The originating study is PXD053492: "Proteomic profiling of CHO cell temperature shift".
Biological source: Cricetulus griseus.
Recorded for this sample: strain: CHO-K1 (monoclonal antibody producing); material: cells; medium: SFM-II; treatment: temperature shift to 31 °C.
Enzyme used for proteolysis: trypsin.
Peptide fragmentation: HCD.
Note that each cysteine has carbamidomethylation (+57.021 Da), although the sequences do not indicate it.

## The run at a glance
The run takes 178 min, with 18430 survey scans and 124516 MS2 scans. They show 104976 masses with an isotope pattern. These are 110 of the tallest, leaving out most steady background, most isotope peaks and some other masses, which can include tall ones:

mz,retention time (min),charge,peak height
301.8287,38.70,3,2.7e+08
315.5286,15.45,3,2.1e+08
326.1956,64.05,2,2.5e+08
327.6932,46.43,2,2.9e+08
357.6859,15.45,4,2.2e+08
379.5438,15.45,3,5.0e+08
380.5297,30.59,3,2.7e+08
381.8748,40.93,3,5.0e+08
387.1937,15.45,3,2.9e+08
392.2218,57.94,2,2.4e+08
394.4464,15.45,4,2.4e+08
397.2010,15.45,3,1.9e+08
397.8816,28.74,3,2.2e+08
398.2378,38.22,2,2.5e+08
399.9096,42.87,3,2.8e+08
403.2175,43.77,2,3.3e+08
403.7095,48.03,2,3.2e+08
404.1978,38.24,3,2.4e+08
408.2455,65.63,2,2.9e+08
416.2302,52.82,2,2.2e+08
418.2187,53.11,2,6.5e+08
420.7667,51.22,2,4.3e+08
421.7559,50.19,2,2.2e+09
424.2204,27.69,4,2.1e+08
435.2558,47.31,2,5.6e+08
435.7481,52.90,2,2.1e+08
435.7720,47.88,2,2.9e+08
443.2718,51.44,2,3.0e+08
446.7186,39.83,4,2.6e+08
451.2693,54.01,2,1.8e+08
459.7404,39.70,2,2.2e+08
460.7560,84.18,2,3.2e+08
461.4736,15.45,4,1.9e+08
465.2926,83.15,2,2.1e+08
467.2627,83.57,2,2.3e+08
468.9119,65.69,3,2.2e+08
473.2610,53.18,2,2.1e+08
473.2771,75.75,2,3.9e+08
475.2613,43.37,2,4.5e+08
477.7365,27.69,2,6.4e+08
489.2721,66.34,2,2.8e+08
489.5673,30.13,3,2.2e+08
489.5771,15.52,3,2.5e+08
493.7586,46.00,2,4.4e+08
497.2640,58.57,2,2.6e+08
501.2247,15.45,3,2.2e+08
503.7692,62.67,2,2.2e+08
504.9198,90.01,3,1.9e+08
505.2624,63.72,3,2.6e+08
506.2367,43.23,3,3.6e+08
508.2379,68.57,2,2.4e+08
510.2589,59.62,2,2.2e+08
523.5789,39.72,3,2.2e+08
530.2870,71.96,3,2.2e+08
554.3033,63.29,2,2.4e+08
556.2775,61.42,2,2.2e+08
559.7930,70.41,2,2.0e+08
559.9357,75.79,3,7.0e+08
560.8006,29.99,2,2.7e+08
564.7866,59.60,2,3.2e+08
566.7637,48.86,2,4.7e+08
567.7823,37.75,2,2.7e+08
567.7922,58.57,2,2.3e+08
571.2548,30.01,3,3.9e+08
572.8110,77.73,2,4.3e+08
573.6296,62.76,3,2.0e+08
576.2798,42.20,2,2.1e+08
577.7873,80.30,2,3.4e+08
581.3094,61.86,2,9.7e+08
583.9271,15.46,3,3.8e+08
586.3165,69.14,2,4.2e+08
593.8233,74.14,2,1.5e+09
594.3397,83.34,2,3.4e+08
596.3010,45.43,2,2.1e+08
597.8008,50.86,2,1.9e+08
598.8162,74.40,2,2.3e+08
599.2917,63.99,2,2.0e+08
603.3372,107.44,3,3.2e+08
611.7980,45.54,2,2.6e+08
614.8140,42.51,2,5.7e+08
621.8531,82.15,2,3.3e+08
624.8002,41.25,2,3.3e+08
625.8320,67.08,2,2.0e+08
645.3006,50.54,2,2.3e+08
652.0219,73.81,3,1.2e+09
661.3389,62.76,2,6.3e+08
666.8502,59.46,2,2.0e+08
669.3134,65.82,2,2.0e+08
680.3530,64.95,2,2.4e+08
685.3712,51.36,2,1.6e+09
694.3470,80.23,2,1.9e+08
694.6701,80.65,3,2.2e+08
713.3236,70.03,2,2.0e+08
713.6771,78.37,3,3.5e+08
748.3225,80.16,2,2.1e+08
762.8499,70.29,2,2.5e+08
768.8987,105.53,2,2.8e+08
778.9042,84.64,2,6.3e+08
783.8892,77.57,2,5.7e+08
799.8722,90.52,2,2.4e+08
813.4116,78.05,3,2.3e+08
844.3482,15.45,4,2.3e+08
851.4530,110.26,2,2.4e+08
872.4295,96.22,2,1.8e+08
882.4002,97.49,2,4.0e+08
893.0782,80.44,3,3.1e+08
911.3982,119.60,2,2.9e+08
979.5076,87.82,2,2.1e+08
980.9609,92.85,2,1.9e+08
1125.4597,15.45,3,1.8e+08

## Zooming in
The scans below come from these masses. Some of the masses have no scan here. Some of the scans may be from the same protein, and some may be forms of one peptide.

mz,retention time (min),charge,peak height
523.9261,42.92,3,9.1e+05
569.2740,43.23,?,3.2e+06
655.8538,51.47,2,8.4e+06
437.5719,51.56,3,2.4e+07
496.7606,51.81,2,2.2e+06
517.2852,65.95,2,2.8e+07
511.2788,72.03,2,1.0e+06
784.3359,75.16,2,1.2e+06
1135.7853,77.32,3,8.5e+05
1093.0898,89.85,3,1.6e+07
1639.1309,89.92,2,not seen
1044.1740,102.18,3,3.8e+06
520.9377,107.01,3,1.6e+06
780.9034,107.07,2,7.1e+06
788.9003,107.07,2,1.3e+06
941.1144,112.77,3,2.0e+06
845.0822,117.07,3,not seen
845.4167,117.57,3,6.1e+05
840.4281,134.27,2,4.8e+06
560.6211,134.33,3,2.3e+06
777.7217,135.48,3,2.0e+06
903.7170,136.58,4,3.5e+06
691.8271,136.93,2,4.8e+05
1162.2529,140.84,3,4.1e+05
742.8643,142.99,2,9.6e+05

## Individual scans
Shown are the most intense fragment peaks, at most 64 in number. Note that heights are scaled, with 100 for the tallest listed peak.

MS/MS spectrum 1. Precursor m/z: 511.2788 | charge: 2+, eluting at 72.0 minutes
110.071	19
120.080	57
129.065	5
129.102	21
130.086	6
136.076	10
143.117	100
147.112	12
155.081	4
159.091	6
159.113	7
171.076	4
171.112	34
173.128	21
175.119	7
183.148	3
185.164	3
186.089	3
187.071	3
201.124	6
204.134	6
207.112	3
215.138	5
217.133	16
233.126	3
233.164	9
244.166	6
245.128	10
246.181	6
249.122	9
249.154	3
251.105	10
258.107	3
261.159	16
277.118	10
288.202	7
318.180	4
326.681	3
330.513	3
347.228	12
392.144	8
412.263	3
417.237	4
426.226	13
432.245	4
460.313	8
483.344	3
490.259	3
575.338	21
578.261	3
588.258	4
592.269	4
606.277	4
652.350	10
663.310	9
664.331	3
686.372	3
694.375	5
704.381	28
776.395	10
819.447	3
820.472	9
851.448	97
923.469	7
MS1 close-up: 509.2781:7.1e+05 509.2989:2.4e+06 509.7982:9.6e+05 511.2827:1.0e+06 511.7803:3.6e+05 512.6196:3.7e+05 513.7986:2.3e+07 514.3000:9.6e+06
Call: AVFEDLTVK
Confidence: very strong, 99%
Protein: Trifunctional enzyme subunit alpha, mitochondrial (Hadha, G3GXQ3)
Peak labels:
immonium F 120.080
y1-H2O 129.102
y1-NH3 130.086
a2 143.117
y1 147.112
b2 171.112
internal TV-CO 173.128
internal TV 201.124
internal LT 215.138
y2 246.181
internal FE-CO 249.122
internal FE 277.118
b3 318.180
y3 347.228
internal FED 392.144
y7^2 426.226
y4 460.313
y5 575.338
y6-H2O 686.372
y6 704.381
y7 851.448

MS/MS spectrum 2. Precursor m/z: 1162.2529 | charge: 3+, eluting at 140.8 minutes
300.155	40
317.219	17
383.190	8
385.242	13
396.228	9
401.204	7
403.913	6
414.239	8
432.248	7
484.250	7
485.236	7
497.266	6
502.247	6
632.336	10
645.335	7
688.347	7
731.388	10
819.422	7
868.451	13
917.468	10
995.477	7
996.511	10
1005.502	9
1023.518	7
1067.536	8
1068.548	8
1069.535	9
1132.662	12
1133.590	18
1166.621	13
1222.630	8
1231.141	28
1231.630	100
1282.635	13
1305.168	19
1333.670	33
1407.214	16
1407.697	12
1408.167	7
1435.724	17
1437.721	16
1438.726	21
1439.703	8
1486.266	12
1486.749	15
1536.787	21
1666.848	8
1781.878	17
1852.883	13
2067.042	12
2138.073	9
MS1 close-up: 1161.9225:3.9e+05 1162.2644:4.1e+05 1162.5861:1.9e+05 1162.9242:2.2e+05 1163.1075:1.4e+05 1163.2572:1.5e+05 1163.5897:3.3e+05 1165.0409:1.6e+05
Call: unknown

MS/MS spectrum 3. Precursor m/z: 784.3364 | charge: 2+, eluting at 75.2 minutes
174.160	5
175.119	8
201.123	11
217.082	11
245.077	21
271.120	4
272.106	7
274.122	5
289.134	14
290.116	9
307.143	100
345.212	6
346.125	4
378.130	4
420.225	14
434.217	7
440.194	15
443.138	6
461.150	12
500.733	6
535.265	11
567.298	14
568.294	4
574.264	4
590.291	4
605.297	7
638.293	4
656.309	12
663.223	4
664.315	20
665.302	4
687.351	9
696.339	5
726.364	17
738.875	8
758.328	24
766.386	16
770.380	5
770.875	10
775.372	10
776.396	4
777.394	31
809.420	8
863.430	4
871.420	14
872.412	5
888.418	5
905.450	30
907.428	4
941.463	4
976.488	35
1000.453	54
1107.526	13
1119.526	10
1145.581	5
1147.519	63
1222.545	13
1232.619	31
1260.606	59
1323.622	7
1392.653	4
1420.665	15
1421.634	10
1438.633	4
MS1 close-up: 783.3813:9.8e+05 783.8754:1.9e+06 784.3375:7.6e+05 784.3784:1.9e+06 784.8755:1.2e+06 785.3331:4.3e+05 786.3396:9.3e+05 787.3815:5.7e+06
Call: DETDMAQLETCVR
Confidence: very strong, 99%
Protein: Elongation factor 1-delta (A0A8C2QHY8)
Peak labels:
y1 175.119
a2 217.082
b2 245.077
b3 346.125
y3 434.217
b4-H2O 443.138
b4 461.150
y4 535.265
b6 663.223
y5 664.315
y6 777.394
y7-NH3 888.418
y7 905.450
y8 976.488
y9 1107.526
y10 1222.545

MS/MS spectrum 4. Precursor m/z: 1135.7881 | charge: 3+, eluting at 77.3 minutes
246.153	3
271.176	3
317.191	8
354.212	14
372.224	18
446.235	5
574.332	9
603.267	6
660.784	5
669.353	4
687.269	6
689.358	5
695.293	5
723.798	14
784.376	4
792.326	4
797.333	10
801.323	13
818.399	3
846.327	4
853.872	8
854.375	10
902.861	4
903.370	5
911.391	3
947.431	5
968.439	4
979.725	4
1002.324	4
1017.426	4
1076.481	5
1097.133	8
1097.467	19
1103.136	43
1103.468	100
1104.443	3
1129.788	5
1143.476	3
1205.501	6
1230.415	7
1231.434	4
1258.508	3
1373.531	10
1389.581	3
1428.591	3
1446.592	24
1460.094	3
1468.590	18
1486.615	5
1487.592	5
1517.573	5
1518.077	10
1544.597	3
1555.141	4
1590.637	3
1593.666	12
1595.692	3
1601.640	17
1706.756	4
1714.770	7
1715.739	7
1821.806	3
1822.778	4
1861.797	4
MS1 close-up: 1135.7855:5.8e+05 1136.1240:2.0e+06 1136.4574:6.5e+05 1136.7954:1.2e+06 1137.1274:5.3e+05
Call: KAATPAEDDEDDDIDLFGS(ph)DEEEEDKEAAR
Confidence: very strong, 98%
Protein: Elongation factor 1-delta (A0A8C2QHY8)
Peak labels:
y2 246.153
b3 271.176
y3 317.191
b4-H2O 354.212
b4 372.224
y4 446.235
y5 574.332
y10^2 603.267
y11^2 660.784
b7 669.353
b13^2 687.269
y6 689.358
y12-H3PO4^2 695.293
y13-H3PO4^2 723.798
b8 784.376
b15-H2O^2 792.326
y14-H3PO4^2 797.333
b15^2 801.323
y7 818.399
y14^2 846.327
y15-H3PO4^2 853.872
y15-H3PO4^2+i 854.375
y15^2 902.861
y15^2+i 903.370
y16-H3PO4^2 911.391
y8 947.431
y9 1076.481
parent-H3PO4^3 1103.136
parent-H3PO4^3+i 1103.468
parent-H2O^3 1129.788
b11 1143.476
b12 1258.508
b13 1373.531
y12-H3PO4 1389.581
y13-H3PO4 1446.592
b14-H2O 1468.590
b14 1486.615
y26^2 1517.573
y26^2+i 1518.077
y14-H3PO4 1593.666
b15 1601.640
y15-H3PO4 1706.756
b17 1861.797

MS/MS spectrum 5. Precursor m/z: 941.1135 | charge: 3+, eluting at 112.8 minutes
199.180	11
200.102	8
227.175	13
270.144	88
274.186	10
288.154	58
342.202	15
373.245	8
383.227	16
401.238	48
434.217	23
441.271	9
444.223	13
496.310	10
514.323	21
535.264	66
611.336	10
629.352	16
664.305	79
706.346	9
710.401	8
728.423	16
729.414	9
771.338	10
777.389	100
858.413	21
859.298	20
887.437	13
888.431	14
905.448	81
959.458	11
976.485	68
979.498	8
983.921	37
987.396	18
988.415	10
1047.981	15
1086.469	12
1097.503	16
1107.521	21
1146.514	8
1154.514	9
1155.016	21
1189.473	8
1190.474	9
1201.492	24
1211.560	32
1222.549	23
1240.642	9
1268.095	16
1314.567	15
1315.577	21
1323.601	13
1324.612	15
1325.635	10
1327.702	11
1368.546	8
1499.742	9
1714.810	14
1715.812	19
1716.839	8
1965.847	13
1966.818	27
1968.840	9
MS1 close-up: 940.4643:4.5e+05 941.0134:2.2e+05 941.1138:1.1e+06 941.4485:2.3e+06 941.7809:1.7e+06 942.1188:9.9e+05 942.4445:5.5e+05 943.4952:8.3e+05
Compared with scan 3, this peptide measures about 1253.66 Da heavier. Shared peaks include that scan's y3, y4, y5, y6, y7, y8, y9 and y10. Shifted by that mass: scan 3's b4 to 1714.810 (b15 here).
Call: SSILLDVKPWDDETDMAQLETCVR
Confidence: very strong, 99%
Protein: Elongation factor 1-delta (A0A8C2QHY8)
Peak labels:
internal IL-CO 199.180
internal AQ 200.102
internal IL 227.175
b3-H2O 270.144
y2 274.186
b3 288.154
internal LLD 342.202
a4 373.245
b4-H2O 383.227
b4 401.238
y3 434.217
internal LLDV 441.271
y7-H2O^2 444.223
b5-H2O 496.310
b5 514.323
y4 535.264
b6-H2O 611.336
b6 629.352
y5 664.305
b7-H2O 710.401
b7 728.423
y6 777.389
y7-H2O 887.437
y7-NH3 888.431
y7 905.448
y8-NH3 959.458
y8 976.485
y9 1107.521
y19^2 1154.514
y19^2+i 1155.016
y10 1222.549
y11 1323.601
y11+i 1324.612
b15 1714.810
b15+i 1715.812

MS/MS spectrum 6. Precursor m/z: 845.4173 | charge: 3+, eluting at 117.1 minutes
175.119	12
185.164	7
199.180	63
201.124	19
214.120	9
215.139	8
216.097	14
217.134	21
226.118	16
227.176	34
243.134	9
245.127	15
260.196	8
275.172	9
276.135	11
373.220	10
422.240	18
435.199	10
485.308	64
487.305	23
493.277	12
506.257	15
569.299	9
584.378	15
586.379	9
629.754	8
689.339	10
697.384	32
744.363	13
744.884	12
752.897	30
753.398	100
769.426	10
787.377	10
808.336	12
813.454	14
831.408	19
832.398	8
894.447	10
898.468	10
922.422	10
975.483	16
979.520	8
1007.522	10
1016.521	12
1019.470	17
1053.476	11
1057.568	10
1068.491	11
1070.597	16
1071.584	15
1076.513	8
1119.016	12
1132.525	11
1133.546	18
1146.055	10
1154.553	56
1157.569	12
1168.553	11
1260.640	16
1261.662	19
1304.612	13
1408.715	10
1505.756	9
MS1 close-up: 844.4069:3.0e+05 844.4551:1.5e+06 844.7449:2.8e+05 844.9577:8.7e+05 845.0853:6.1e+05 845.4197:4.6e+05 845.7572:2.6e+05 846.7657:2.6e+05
Call: LLATVDLEHQ(deam)AEEDAEYLAFQK
Confidence: moderate, 70%
Competing matches: LLATVDLEHQAEEDAEYLAFQK isolated at M+1, very weak, 10%; something else, very weak, 20%
The 1 Da shift has two readings: isotope or deamidation.
Protein: Zinc finger CCCH-type with G patch domain-containing protein (Zgpat, A0A8C2QFX0), if the peptide is right
Peak labels (best match):
a2 199.180
b2 227.176
y2 275.172
y3 422.240
y4 493.277
y6 769.426
y7 898.468
y18^2 1068.491
y19^2 1119.016

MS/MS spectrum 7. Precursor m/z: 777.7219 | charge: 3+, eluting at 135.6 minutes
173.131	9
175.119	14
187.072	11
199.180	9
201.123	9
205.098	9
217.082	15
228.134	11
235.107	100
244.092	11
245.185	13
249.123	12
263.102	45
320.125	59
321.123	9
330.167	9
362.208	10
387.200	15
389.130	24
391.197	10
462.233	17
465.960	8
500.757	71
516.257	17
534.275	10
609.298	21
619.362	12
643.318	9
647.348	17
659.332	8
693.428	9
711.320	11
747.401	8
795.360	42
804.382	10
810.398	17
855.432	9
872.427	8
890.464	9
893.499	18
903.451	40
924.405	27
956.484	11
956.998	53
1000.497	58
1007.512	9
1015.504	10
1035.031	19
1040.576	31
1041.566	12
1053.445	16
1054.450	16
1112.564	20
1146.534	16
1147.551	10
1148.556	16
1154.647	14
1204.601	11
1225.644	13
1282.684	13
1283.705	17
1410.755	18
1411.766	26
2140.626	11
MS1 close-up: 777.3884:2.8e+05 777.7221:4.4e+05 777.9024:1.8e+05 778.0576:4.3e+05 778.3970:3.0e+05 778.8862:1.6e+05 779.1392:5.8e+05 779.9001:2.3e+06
Call: PAEGDIGAVFGLGFPPCLGGPFR
Confidence: strong, 90%
Protein: Trifunctional enzyme subunit alpha, mitochondrial (Hadha, G3GXQ3)
Peak labels:
y1 175.119
internal GAV 228.134
y9^2 500.757
y5-NH3 516.257
y12^2 659.332
b8 711.320
b9 810.398
y8 903.451
y9 1000.497
y10 1147.551
y11 1204.601

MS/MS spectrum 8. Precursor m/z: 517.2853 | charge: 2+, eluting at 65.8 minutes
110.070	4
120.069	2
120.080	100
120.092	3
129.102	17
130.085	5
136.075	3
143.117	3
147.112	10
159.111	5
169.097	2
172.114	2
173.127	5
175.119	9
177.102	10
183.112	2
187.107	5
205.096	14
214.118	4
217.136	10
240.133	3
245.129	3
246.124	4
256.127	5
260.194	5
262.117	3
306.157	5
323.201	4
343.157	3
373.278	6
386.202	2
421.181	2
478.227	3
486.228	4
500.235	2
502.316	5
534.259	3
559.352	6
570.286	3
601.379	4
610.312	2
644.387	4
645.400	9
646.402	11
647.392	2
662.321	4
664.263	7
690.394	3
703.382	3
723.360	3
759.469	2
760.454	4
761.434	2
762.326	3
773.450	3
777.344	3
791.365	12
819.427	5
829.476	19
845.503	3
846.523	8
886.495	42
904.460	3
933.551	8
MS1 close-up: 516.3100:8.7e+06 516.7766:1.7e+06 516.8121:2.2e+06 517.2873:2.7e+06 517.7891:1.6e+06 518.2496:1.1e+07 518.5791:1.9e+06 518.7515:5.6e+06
Call: FGGGNVELLK
Confidence: very strong, 99%
Protein: Trifunctional enzyme subunit alpha, mitochondrial (Hadha, G3GXQ3)
Peak labels:
immonium F 120.080
y1-H2O 129.102
y1-NH3 130.085
y1 147.112
a2 177.102
b2 205.096
internal NV 214.118
y2 260.194
b3 262.117
internal NVE 343.157
y3 373.278
y4 502.316
y5 601.379
y8 829.476
y9 886.495

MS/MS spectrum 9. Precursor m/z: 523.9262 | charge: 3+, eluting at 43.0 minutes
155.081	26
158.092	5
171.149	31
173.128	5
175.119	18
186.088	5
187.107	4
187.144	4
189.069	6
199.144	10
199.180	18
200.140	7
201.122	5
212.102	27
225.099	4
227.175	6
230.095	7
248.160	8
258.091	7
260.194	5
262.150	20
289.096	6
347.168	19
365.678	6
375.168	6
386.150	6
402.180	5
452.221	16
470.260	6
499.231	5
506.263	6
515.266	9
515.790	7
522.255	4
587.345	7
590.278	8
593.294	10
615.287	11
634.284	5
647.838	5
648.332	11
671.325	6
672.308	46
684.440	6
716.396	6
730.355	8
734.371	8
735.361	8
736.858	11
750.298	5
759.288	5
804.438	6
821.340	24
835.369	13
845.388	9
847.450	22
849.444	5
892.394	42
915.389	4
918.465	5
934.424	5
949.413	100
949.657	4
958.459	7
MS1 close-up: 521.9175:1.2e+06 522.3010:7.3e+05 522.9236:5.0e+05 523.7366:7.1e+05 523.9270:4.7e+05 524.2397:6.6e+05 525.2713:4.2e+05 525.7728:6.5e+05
Call: PCQLLLDHANSSSK
Confidence: strong, 90%
Protein: Trifunctional enzyme subunit alpha, mitochondrial (Hadha, G3GXQ3)
Peak labels:
a2 230.095
b2 258.091
y7^2 365.678
b3 386.150
b4 499.231
y5 522.255
y6 593.294
y12-H2O^2 647.838
y12-NH3^2 648.332
y7 730.355
y13^2 736.858
y8 845.388
y9 958.459

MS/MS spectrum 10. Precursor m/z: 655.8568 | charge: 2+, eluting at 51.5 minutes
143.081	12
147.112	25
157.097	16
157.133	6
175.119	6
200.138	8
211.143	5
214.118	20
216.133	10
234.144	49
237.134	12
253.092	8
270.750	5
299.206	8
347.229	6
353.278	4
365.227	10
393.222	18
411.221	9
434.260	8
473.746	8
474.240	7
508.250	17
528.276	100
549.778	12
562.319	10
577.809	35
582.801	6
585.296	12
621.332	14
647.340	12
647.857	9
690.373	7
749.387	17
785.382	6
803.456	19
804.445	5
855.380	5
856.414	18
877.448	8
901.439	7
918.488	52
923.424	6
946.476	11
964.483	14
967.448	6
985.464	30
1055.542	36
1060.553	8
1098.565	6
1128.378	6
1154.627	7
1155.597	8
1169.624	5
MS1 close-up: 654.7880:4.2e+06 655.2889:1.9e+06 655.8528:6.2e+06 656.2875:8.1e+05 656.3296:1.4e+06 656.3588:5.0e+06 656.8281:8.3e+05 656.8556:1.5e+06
Call: GVVHDLQQSISK
Confidence: very strong, 99%
Protein: Elongation factor 1-delta (A0A8C2QHY8)
Peak labels:
y1 147.112
b2 157.097
y2-H2O 216.133
y2 234.144
internal VH 237.134
internal HD 253.092
y3 347.229
a4 365.227
b4 393.222
y4 434.260
b9-H2O^2 473.746
b5 508.250
y9^2 528.276
y5 562.319
y10^2 577.809
b11^2 582.801
b6 621.332
parent-NH3^2 647.340
y6 690.373
b7 749.387
y7 803.456
b8 877.448
y8 918.488
b9-H2O 946.476
b9 964.483
y9 1055.542
y10 1154.627
Looks chimeric with: AAALEAMKDYTK, charge 2, m/z 656.33; its peaks: b2 143.081, b3 214.118, y3 411.221, y6 785.382, y7 856.414, b9 901.439, y8 985.464

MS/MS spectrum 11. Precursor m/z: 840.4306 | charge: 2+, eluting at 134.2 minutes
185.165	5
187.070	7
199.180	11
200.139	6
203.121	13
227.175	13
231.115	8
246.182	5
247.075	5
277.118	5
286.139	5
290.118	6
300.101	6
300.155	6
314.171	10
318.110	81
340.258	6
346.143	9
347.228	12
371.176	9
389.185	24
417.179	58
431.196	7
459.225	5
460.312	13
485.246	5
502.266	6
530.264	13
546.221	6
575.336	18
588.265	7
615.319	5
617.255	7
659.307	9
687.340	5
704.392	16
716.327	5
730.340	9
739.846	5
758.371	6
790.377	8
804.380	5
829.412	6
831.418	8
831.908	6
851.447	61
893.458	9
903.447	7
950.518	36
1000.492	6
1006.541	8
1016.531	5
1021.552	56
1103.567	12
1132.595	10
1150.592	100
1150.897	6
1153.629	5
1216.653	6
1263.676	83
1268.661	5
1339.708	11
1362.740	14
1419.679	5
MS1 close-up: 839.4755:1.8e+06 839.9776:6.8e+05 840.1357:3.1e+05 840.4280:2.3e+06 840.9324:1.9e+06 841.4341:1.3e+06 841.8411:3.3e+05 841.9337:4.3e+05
Relative to scan 1, this peptide measures about 658.30 Da heavier. The peaks in common include scan 1's y2, y3, y4, y5 and y7. Shifted by that mass: that scan's b2 to 829.412 (b8 here).
Call: ADMVIEAVFEDLTVK
Confidence: very strong, 99%
Protein: Trifunctional enzyme subunit alpha, mitochondrial (Hadha, G3GXQ3)
Peak labels:
b2 187.070
internal MV-CO 203.121
internal MV 231.115
y2 246.182
internal DM 247.075
internal FE 277.118
a3 290.118
b3-H2O 300.101
internal EAV 300.155
internal IEA 314.171
b3 318.110
internal DMV 346.143
y3 347.228
a4 389.185
b4 417.179
internal DMVI 459.225
y4 460.312
a5 502.266
b5 530.264
y5 575.336
b6 659.307
b7 730.340
b8 829.412
parent-H2O^2 831.418
parent-NH3^2 831.908
y7 851.447
y8 950.518
y9 1021.552
y10-H2O 1132.595
y10 1150.592
y11 1263.676
y12 1362.740

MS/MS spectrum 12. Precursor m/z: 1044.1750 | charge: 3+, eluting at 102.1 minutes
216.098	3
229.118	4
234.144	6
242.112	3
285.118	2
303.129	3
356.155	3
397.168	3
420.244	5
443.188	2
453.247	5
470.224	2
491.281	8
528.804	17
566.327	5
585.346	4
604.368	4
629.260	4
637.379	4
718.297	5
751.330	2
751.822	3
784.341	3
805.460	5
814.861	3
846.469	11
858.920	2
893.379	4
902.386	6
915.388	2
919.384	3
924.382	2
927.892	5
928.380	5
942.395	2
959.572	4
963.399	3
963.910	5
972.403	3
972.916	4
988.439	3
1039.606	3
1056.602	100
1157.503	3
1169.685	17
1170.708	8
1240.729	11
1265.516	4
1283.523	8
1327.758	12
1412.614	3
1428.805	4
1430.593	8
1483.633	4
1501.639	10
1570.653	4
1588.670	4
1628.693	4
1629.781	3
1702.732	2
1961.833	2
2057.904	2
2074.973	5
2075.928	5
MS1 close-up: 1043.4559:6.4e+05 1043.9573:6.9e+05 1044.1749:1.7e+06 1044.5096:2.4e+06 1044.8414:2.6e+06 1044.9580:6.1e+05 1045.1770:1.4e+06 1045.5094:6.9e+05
Call: EVEGMTPEHCIFASNTSALPINQIASVSK
Confidence: very strong, 99%
Protein: Trifunctional enzyme subunit alpha, mitochondrial (Hadha, G3GXQ3)
Peak labels:
internal NT 216.098
b2 229.118
y2 234.144
internal SNT-H2O 285.118
internal SNT 303.129
b4-H2O 397.168
y4 420.244
internal PINQ 453.247
y5 491.281
y10^2 528.804
internal PINQI 566.327
y11^2 585.346
y6 604.368
b6-H2O 629.260
b13^2 751.330
internal PEHCIF 784.341
y8 846.469
b16-H2O^2 893.379
b16^2 902.386
b18-H2O^2 972.403
b18-NH3^2 972.916
y10 1056.602
y11 1169.685
y12 1240.729
b11-H2O 1265.516
b11 1283.523
y13 1327.758
y14 1428.805
b12 1430.593
b13-H2O 1483.633
b13 1501.639
b14-H2O 1570.653
b14 1588.670
b15 1702.732
b18 1961.833
b19-NH3 2057.904

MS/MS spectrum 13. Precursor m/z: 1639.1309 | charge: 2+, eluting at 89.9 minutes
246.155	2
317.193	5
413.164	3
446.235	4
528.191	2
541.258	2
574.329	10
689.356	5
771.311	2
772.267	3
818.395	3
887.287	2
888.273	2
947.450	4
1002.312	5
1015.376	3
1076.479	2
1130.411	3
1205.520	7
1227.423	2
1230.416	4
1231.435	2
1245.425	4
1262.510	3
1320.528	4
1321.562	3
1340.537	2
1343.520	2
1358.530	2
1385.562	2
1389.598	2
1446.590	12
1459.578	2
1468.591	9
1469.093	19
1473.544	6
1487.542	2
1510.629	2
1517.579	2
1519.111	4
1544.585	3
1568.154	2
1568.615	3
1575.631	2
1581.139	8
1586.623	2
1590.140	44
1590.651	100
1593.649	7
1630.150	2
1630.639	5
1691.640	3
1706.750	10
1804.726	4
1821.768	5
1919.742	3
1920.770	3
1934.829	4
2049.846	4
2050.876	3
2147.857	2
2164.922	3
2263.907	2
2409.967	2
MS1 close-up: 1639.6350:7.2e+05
Relative to scan 4, the neutral mass is about 128.10 Da lighter. The peaks in common include scan 4's y3, y4, y5, y6, y7, y8, y9 and y26^2. Moved by the same mass: that scan's b7 to 541.258 (b6 here), b11 to 1015.376 (b10 here), b12 to 1130.411 (b11 here), b13 to 1245.425 (b12 here), b14 to 1358.530 (b13 here).
Call: AATPAEDDEDDDIDLFGS(ph)DEEEEDKEAAR
Confidence: strong, 95%
Protein: Elongation factor 1-delta (A0A8C2QHY8)
Peak labels:
y2 246.155
y3 317.193
internal PAED 413.164
y4 446.235
internal PAEDD 528.191
b6 541.258
y5 574.329
y6 689.356
b8 771.311
y7 818.395
y8 947.450
b10 1015.376
y9 1076.479
b11 1130.411
y10 1205.520
b12-H2O 1227.423
b12 1245.425
y22-H3PO4^2 1262.510
b13 1358.530
y13-H3PO4 1446.590
y26-H3PO4^2 1468.591
y26-H3PO4^2+i 1469.093
b14 1473.544
y12 1487.542
y26^2 1517.579
y27-H3PO4^2 1519.111
y13 1544.585
b15-H2O 1568.615
b15 1586.623
parent-H3PO4^2 1590.140
parent-H3PO4^2+i 1590.651
y14-H3PO4 1593.649
parent-H2O^2 1630.150
parent-NH3^2 1630.639
y14 1691.640
y15-H3PO4 1706.750
y15 1804.726
y16-H3PO4 1821.768
y16 1919.742
y17-H3PO4 1934.829
y18 2147.857
y19-H3PO4 2164.922

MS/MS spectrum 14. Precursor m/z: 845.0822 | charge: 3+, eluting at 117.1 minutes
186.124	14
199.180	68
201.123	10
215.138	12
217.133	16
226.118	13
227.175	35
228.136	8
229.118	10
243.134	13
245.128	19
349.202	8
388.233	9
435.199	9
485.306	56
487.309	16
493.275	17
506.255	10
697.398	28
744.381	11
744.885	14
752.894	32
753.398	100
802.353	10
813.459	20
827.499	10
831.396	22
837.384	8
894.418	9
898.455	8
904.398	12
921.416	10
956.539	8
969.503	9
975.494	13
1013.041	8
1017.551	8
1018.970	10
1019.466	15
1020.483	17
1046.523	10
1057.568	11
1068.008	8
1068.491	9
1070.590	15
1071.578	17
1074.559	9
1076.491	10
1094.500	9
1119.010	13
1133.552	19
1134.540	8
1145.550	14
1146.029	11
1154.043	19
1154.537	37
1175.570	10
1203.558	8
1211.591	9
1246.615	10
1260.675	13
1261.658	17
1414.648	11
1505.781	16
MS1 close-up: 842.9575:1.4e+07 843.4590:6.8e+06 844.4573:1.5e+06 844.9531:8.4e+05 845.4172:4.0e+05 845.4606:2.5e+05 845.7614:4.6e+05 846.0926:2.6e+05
Call: LLATVDLEHQAEEDAEYLAFQK
Confidence: strong, 90%
Protein: Zinc finger CCCH-type with G patch domain-containing protein (Zgpat, A0A8C2QFX0)
Peak labels:
a2 199.180
b2 227.175
y4 493.275
y7 898.455
y15^2 904.398
y8 969.503
y18^2 1068.008
y20^2 1154.043
y20^2+i 1154.537

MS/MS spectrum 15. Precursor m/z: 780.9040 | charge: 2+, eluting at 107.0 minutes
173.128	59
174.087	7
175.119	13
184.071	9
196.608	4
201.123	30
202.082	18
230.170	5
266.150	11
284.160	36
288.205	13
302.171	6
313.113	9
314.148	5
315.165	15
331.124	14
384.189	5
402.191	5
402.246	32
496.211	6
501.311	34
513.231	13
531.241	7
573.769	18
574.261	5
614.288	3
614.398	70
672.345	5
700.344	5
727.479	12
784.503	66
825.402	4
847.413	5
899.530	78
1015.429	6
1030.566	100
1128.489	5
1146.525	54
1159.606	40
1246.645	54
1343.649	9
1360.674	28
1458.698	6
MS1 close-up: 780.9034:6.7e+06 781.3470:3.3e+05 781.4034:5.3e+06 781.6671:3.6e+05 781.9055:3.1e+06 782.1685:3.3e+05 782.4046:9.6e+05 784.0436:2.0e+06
Call: SLNSEMDGILVNLR
Confidence: very strong, 99%
Protein: Trifunctional enzyme subunit alpha, mitochondrial (Hadha, G3GXQ3)
Peak labels:
a2 173.128
internal NS-CO 174.087
y1 175.119
internal NS-H2O 184.071
b2 201.123
internal NS 202.082
y2 288.205
internal NSE-H2O 313.113
b3 315.165
internal NSE 331.124
b4-H2O 384.189
b4 402.191
y3 402.246
y4 501.311
b5-H2O 513.231
b5 531.241
y5 614.398
y12-NH3^2 672.345
y6 727.479
y7 784.503
y8 899.530
y9 1030.566
y10 1159.606
y11 1246.645
y12-NH3 1343.649
y12 1360.674

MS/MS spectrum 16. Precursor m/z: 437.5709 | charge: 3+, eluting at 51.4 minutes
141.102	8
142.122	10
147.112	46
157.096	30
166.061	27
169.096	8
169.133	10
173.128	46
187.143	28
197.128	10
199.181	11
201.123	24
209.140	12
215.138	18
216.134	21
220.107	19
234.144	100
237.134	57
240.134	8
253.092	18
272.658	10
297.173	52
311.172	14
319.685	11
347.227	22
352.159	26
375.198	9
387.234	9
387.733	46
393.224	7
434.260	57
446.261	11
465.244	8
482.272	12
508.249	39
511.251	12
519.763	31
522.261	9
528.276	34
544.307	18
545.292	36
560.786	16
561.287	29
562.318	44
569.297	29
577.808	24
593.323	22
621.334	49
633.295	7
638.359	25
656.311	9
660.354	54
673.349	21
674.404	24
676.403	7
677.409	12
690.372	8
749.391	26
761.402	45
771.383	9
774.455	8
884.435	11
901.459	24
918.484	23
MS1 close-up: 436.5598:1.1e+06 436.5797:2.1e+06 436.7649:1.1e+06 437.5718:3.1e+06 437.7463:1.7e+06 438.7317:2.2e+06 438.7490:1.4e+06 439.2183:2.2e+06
Same neutral mass as scan 10, in a different charge state and at about the same time. Shared peaks include scan 10's y2, y3, y4, y5, y6, y8, y9^2 and y10^2.
Call: GVVHDLQQSISK
Confidence: very strong, 99%
Protein: Elongation factor 1-delta (A0A8C2QHY8)
Peak labels:
y1 147.112
b2 157.096
internal SI-CO 173.128
internal SI 201.123
internal VH-CO 209.140
y2-H2O 216.134
y2 234.144
internal VH 237.134
internal HD 253.092
y5-H2O^2 272.658
b6^2 311.172
y3 347.227
internal VHD 352.159
b7^2 375.198
b4 393.224
y4 434.260
internal VHDL 465.244
b5 508.249
y9-NH3^2 519.763
y9^2 528.276
y5-H2O 544.307
y5-NH3 545.292
y5 562.318
y10-NH3^2 569.297
y10^2 577.808
b6 621.334
y6-NH3 673.349
y6 690.372
b7 749.391
y8-NH3 901.459
y8 918.484

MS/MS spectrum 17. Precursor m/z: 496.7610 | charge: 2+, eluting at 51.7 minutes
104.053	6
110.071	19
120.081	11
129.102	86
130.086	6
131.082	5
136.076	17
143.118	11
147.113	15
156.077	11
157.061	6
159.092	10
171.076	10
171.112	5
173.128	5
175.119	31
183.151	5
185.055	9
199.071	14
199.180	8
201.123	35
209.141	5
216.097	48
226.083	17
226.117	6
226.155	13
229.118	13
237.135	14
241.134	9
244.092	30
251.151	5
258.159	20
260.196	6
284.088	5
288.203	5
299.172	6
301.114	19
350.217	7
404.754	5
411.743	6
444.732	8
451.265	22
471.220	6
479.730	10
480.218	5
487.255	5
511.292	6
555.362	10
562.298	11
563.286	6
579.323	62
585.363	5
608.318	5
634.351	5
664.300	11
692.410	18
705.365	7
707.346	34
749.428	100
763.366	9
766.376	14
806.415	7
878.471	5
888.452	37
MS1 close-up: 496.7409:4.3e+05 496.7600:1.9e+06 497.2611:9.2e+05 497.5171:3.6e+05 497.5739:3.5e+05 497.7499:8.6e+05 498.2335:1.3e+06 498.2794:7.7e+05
Call: NEGIQYLR
Confidence: very strong, 99%
Protein: Small ribosomal subunit protein eS10 (Rps10, A0A3L7IM84)
Peak labels:
immonium Y 136.076
internal GI-CO 143.118
internal GI 171.112
y1 175.119
a2 216.097
b2-H2O 226.083
b2 244.092
b3-NH3 284.088
y2 288.203
internal GIQ 299.172
b3 301.114
y3 451.265
y4-NH3 562.298
y4 579.323
y5 692.410
y6 749.428
y7 878.471

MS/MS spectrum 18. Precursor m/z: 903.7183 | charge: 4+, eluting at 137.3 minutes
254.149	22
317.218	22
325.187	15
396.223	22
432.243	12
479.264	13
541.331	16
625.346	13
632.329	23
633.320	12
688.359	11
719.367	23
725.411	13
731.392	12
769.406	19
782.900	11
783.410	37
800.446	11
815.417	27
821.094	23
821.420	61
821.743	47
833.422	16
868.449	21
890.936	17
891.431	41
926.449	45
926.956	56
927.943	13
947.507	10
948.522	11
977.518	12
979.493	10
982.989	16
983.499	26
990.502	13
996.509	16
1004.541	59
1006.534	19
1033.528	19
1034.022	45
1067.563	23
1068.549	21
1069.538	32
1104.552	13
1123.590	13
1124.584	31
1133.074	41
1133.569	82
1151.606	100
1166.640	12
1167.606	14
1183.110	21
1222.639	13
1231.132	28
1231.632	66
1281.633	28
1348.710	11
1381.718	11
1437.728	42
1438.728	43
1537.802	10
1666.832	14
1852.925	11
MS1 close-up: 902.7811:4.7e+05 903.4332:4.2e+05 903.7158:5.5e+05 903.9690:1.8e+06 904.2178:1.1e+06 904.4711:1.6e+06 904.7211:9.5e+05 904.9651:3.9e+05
Call: KLDALTTGFGFPVGAATLADEVGVDVAQHVAEDLGK
Confidence: very strong, 99%
Protein: Trifunctional enzyme subunit alpha, mitochondrial (Hadha, G3GXQ3)
Peak labels:
internal PVG 254.149
y3 317.218
internal PVGA 325.187
internal PVGAA 396.223
y4 432.243
b5 541.331
b6-NH3 625.346
y6 632.329
y14^2 719.367
b7-H2O 725.411
y7 731.392
b8-NH3 783.410
b8 800.446
y25^3 821.094
y16^2 833.422
y8 868.449
y17^2 890.936
y18^2 926.449
y18^2+i 926.956
b9 947.507
y9-NH3 979.493
y19^2 982.989
y19^2+i 983.499
y9 996.509
b10 1004.541
y20^2 1033.528
y20^2+i 1034.022
y10 1067.563
y22^2 1104.552
y23^2 1133.074
y23^2+i 1133.569
b11 1151.606
y25-NH3^2 1222.639
y25^2 1231.132
b12-NH3 1231.632
y12 1281.633
y14 1437.728
y14+i 1438.728

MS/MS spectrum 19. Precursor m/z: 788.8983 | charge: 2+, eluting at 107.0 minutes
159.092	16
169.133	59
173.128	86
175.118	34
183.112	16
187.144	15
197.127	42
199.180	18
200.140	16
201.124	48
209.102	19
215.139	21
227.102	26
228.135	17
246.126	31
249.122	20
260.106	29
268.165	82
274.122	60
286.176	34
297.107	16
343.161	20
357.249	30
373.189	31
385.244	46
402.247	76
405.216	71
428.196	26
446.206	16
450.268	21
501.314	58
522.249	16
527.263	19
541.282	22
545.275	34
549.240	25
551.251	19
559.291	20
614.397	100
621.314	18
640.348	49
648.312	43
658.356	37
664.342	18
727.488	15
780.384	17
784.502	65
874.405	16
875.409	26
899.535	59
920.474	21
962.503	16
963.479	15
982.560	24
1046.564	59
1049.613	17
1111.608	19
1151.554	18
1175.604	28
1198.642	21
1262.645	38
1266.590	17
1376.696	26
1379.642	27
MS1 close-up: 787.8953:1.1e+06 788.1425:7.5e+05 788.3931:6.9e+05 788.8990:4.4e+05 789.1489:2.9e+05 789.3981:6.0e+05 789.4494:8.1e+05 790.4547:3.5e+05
Relative to scan 15, the neutral mass is about 15.99 Da heavier. Shared peaks include scan 15's b2, y1, y3, y4, y5, y6, y7 and y8. Moved by the same mass: scan 15's y9 to 1046.564, y10 to 1175.604, y11 to 1262.645.
Call: SLNSEM(ox)DGILVNLR
Confidence: very strong, 99%
Protein: Trifunctional enzyme subunit alpha, mitochondrial (Hadha, G3GXQ3)
Peak labels:
a2 173.128
y1 175.118
b2-H2O 183.112
b2 201.124
y3 402.247
y8^2 450.268
y4 501.314
y5 614.397
y6 727.488
parent-NH3^2 780.384
y7 784.502
y8 899.535
y9 1046.564
y10-CH4SO 1111.608
y10 1175.604
y11-CH4SO 1198.642
y11 1262.645
y12 1376.696

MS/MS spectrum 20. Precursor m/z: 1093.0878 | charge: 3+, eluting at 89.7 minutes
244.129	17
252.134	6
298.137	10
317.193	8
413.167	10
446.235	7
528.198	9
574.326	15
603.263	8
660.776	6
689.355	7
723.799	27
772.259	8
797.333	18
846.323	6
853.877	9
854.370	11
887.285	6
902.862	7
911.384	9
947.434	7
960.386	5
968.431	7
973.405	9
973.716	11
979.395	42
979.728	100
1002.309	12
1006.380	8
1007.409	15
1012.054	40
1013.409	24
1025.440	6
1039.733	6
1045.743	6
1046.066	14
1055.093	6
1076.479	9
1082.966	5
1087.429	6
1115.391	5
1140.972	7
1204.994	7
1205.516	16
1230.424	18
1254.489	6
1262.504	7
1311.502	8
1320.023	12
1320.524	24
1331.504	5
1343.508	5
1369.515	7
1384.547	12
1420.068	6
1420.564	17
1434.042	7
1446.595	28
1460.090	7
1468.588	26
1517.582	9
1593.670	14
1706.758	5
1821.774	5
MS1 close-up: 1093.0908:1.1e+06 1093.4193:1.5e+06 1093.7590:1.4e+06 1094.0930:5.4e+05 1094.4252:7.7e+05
The same neutral mass as scan 13, in a different charge state and at about the same time. Recurring here: scan 13's y3, y4, y5, y6, y8, y9, y10 and y26^2.
Call: AATPAEDDEDDDIDLFGS(ph)DEEEEDKEAAR
Confidence: very strong, 98%
Protein: Elongation factor 1-delta (A0A8C2QHY8)
Peak labels:
b3 244.129
internal PAE 298.137
y3 317.193
internal PAED 413.167
y4 446.235
y5 574.326
y10^2 603.263
y11^2 660.776
y6 689.355
y13-H3PO4^2 723.799
y14-H3PO4^2 797.333
y14^2 846.323
y15-H3PO4^2 853.877
y15^2 902.862
y16-H3PO4^2 911.384
y8 947.434
y16^2 960.386
y26^3 1012.054
y18-H3PO4^2 1025.440
y9 1076.479
y19-H3PO4^2 1082.966
parent-NH3^3 1087.429
y21-H3PO4^2 1204.994
y10 1205.516
y22-H3PO4^2 1262.504
y22^2 1311.502
y23-H3PO4^2 1320.023
y23-H3PO4^2+i 1320.524
y24-H3PO4^2 1384.547
y25-H3PO4^2 1420.068
y25-H3PO4^2+i 1420.564
y13-H3PO4 1446.595
y26-H3PO4^2 1468.588
y26^2 1517.582
y14-H3PO4 1593.670
y15-H3PO4 1706.758
y16-H3PO4 1821.774

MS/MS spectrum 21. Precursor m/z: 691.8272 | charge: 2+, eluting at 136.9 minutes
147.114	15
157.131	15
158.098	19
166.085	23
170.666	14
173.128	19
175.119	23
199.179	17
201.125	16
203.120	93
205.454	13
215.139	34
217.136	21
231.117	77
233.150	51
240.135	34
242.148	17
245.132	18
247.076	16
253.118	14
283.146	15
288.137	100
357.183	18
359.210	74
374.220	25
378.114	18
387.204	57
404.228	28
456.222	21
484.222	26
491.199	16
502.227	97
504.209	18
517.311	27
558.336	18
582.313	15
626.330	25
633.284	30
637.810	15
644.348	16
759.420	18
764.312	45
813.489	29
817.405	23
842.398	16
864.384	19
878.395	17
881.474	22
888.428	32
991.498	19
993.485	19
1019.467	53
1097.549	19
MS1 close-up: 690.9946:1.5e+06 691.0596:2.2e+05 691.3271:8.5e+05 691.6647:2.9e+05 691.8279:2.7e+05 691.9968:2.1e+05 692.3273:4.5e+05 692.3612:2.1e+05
Call: MVGVPAAFDMMLT
Confidence: very strong, 99%
Protein: Trifunctional enzyme subunit alpha, mitochondrial (Hadha, G3GXQ3)
Peak labels:
a2 203.120
y2-H2O 215.139
b2 231.117
y2 233.150
internal PAA 240.135
b3 288.137
a4 359.210
internal DMM 378.114
b4 387.204
internal DMML 491.199
internal PAAFD 502.227
b7 626.330
b9 888.428
b10 1019.467

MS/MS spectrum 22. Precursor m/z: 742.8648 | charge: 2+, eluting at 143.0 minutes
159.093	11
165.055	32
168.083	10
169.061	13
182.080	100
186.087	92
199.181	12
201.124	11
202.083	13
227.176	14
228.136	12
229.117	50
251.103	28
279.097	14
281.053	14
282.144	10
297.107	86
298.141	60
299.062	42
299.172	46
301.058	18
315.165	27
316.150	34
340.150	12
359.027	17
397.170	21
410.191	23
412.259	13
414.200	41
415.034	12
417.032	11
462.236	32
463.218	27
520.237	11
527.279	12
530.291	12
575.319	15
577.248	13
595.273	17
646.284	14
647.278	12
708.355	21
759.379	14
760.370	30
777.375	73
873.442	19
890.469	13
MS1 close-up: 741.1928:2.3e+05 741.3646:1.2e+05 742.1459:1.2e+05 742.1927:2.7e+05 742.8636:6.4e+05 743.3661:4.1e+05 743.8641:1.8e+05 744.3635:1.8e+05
Call: DSIFSNLIGQLDY
Confidence: very strong, 98%
Protein: Trifunctional enzyme subunit alpha, mitochondrial (Hadha, G3GXQ3)
Peak labels:
y1 182.080
internal GQ 186.087
internal LI-CO 199.181
internal SI 201.124
internal SN 202.083
internal LI 227.176
internal NL 228.136
internal LD 229.117
y2-H2O 279.097
y2 297.107
b3-H2O 298.141
internal IGQ 299.172
internal SNL 315.165
b3 316.150
y3 410.191
internal GQLD 414.200
internal IFSN 462.236
b4 463.218
y4-H2O 520.237
y5 595.273
b6-H2O 646.284
y6 708.355
b7 777.375
b8-NH3 873.442
b8 890.469

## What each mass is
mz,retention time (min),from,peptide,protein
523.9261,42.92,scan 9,PCQLLLDHANSSSK,Hadha
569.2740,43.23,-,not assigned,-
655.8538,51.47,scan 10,GVVHDLQQSISK,Elongation factor 1-delta (A0A8C2QHY8)
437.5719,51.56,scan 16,GVVHDLQQSISK,Elongation factor 1-delta (A0A8C2QHY8)
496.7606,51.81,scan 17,NEGIQYLR,Rps10
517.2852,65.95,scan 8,FGGGNVELLK,Hadha
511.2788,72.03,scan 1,AVFEDLTVK,Hadha
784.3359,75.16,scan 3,DETDMAQLETCVR,Elongation factor 1-delta (A0A8C2QHY8)
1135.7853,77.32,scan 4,KAATPAEDDEDDDIDLFGS(ph)DEEEEDKEAAR,Elongation factor 1-delta (A0A8C2QHY8)
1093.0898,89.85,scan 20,AATPAEDDEDDDIDLFGS(ph)DEEEEDKEAAR,Elongation factor 1-delta (A0A8C2QHY8)
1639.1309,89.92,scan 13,AATPAEDDEDDDIDLFGS(ph)DEEEEDKEAAR,Elongation factor 1-delta (A0A8C2QHY8)
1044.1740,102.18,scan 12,EVEGMTPEHCIFASNTSALPINQIASVSK,Hadha
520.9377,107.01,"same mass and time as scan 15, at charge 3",SLNSEMDGILVNLR,Hadha
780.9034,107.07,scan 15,SLNSEMDGILVNLR,Hadha
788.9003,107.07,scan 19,SLNSEM(ox)DGILVNLR,Hadha
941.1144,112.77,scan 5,SSILLDVKPWDDETDMAQLETCVR,Elongation factor 1-delta (A0A8C2QHY8)
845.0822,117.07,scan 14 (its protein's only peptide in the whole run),LLATVDLEHQAEEDAEYLAFQK,Zgpat (rests on one peptide)
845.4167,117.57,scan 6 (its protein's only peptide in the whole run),LLATVDLEHQ(deam)AEEDAEYLAFQK (uncertain),"Zgpat, if the peptide is right (rests on one peptide)"
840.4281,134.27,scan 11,ADMVIEAVFEDLTVK,Hadha
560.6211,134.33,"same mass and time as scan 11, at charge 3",ADMVIEAVFEDLTVK,Hadha
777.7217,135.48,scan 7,PAEGDIGAVFGLGFPPCLGGPFR,Hadha
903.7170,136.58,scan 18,KLDALTTGFGFPVGAATLADEVGVDVAQHVAEDLGK,Hadha
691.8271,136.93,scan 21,MVGVPAAFDMMLT,Hadha
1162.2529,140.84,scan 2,not assigned,-
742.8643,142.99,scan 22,DSIFSNLIGQLDY,Hadha

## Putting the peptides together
- Scans 1, 7, 8, 9, 11, 12, 15, 18, 19, 21 and 22: 10 peptides of Trifunctional enzyme subunit alpha, mitochondrial (Hadha, G3GXQ3). These scans cover residues 191-203, 423-435, 441-455, 461-489, 570-605, 611-620, 647-660, 697-719 and 746-759 of its 763 residues.
- Scans 3, 4, 5, 10, 13, 16 and 20: 5 peptides of Elongation factor 1-delta (A0A8C2QHY8). These scans cover residues 464-475, 512-541 and 564-587 of its 649 residues.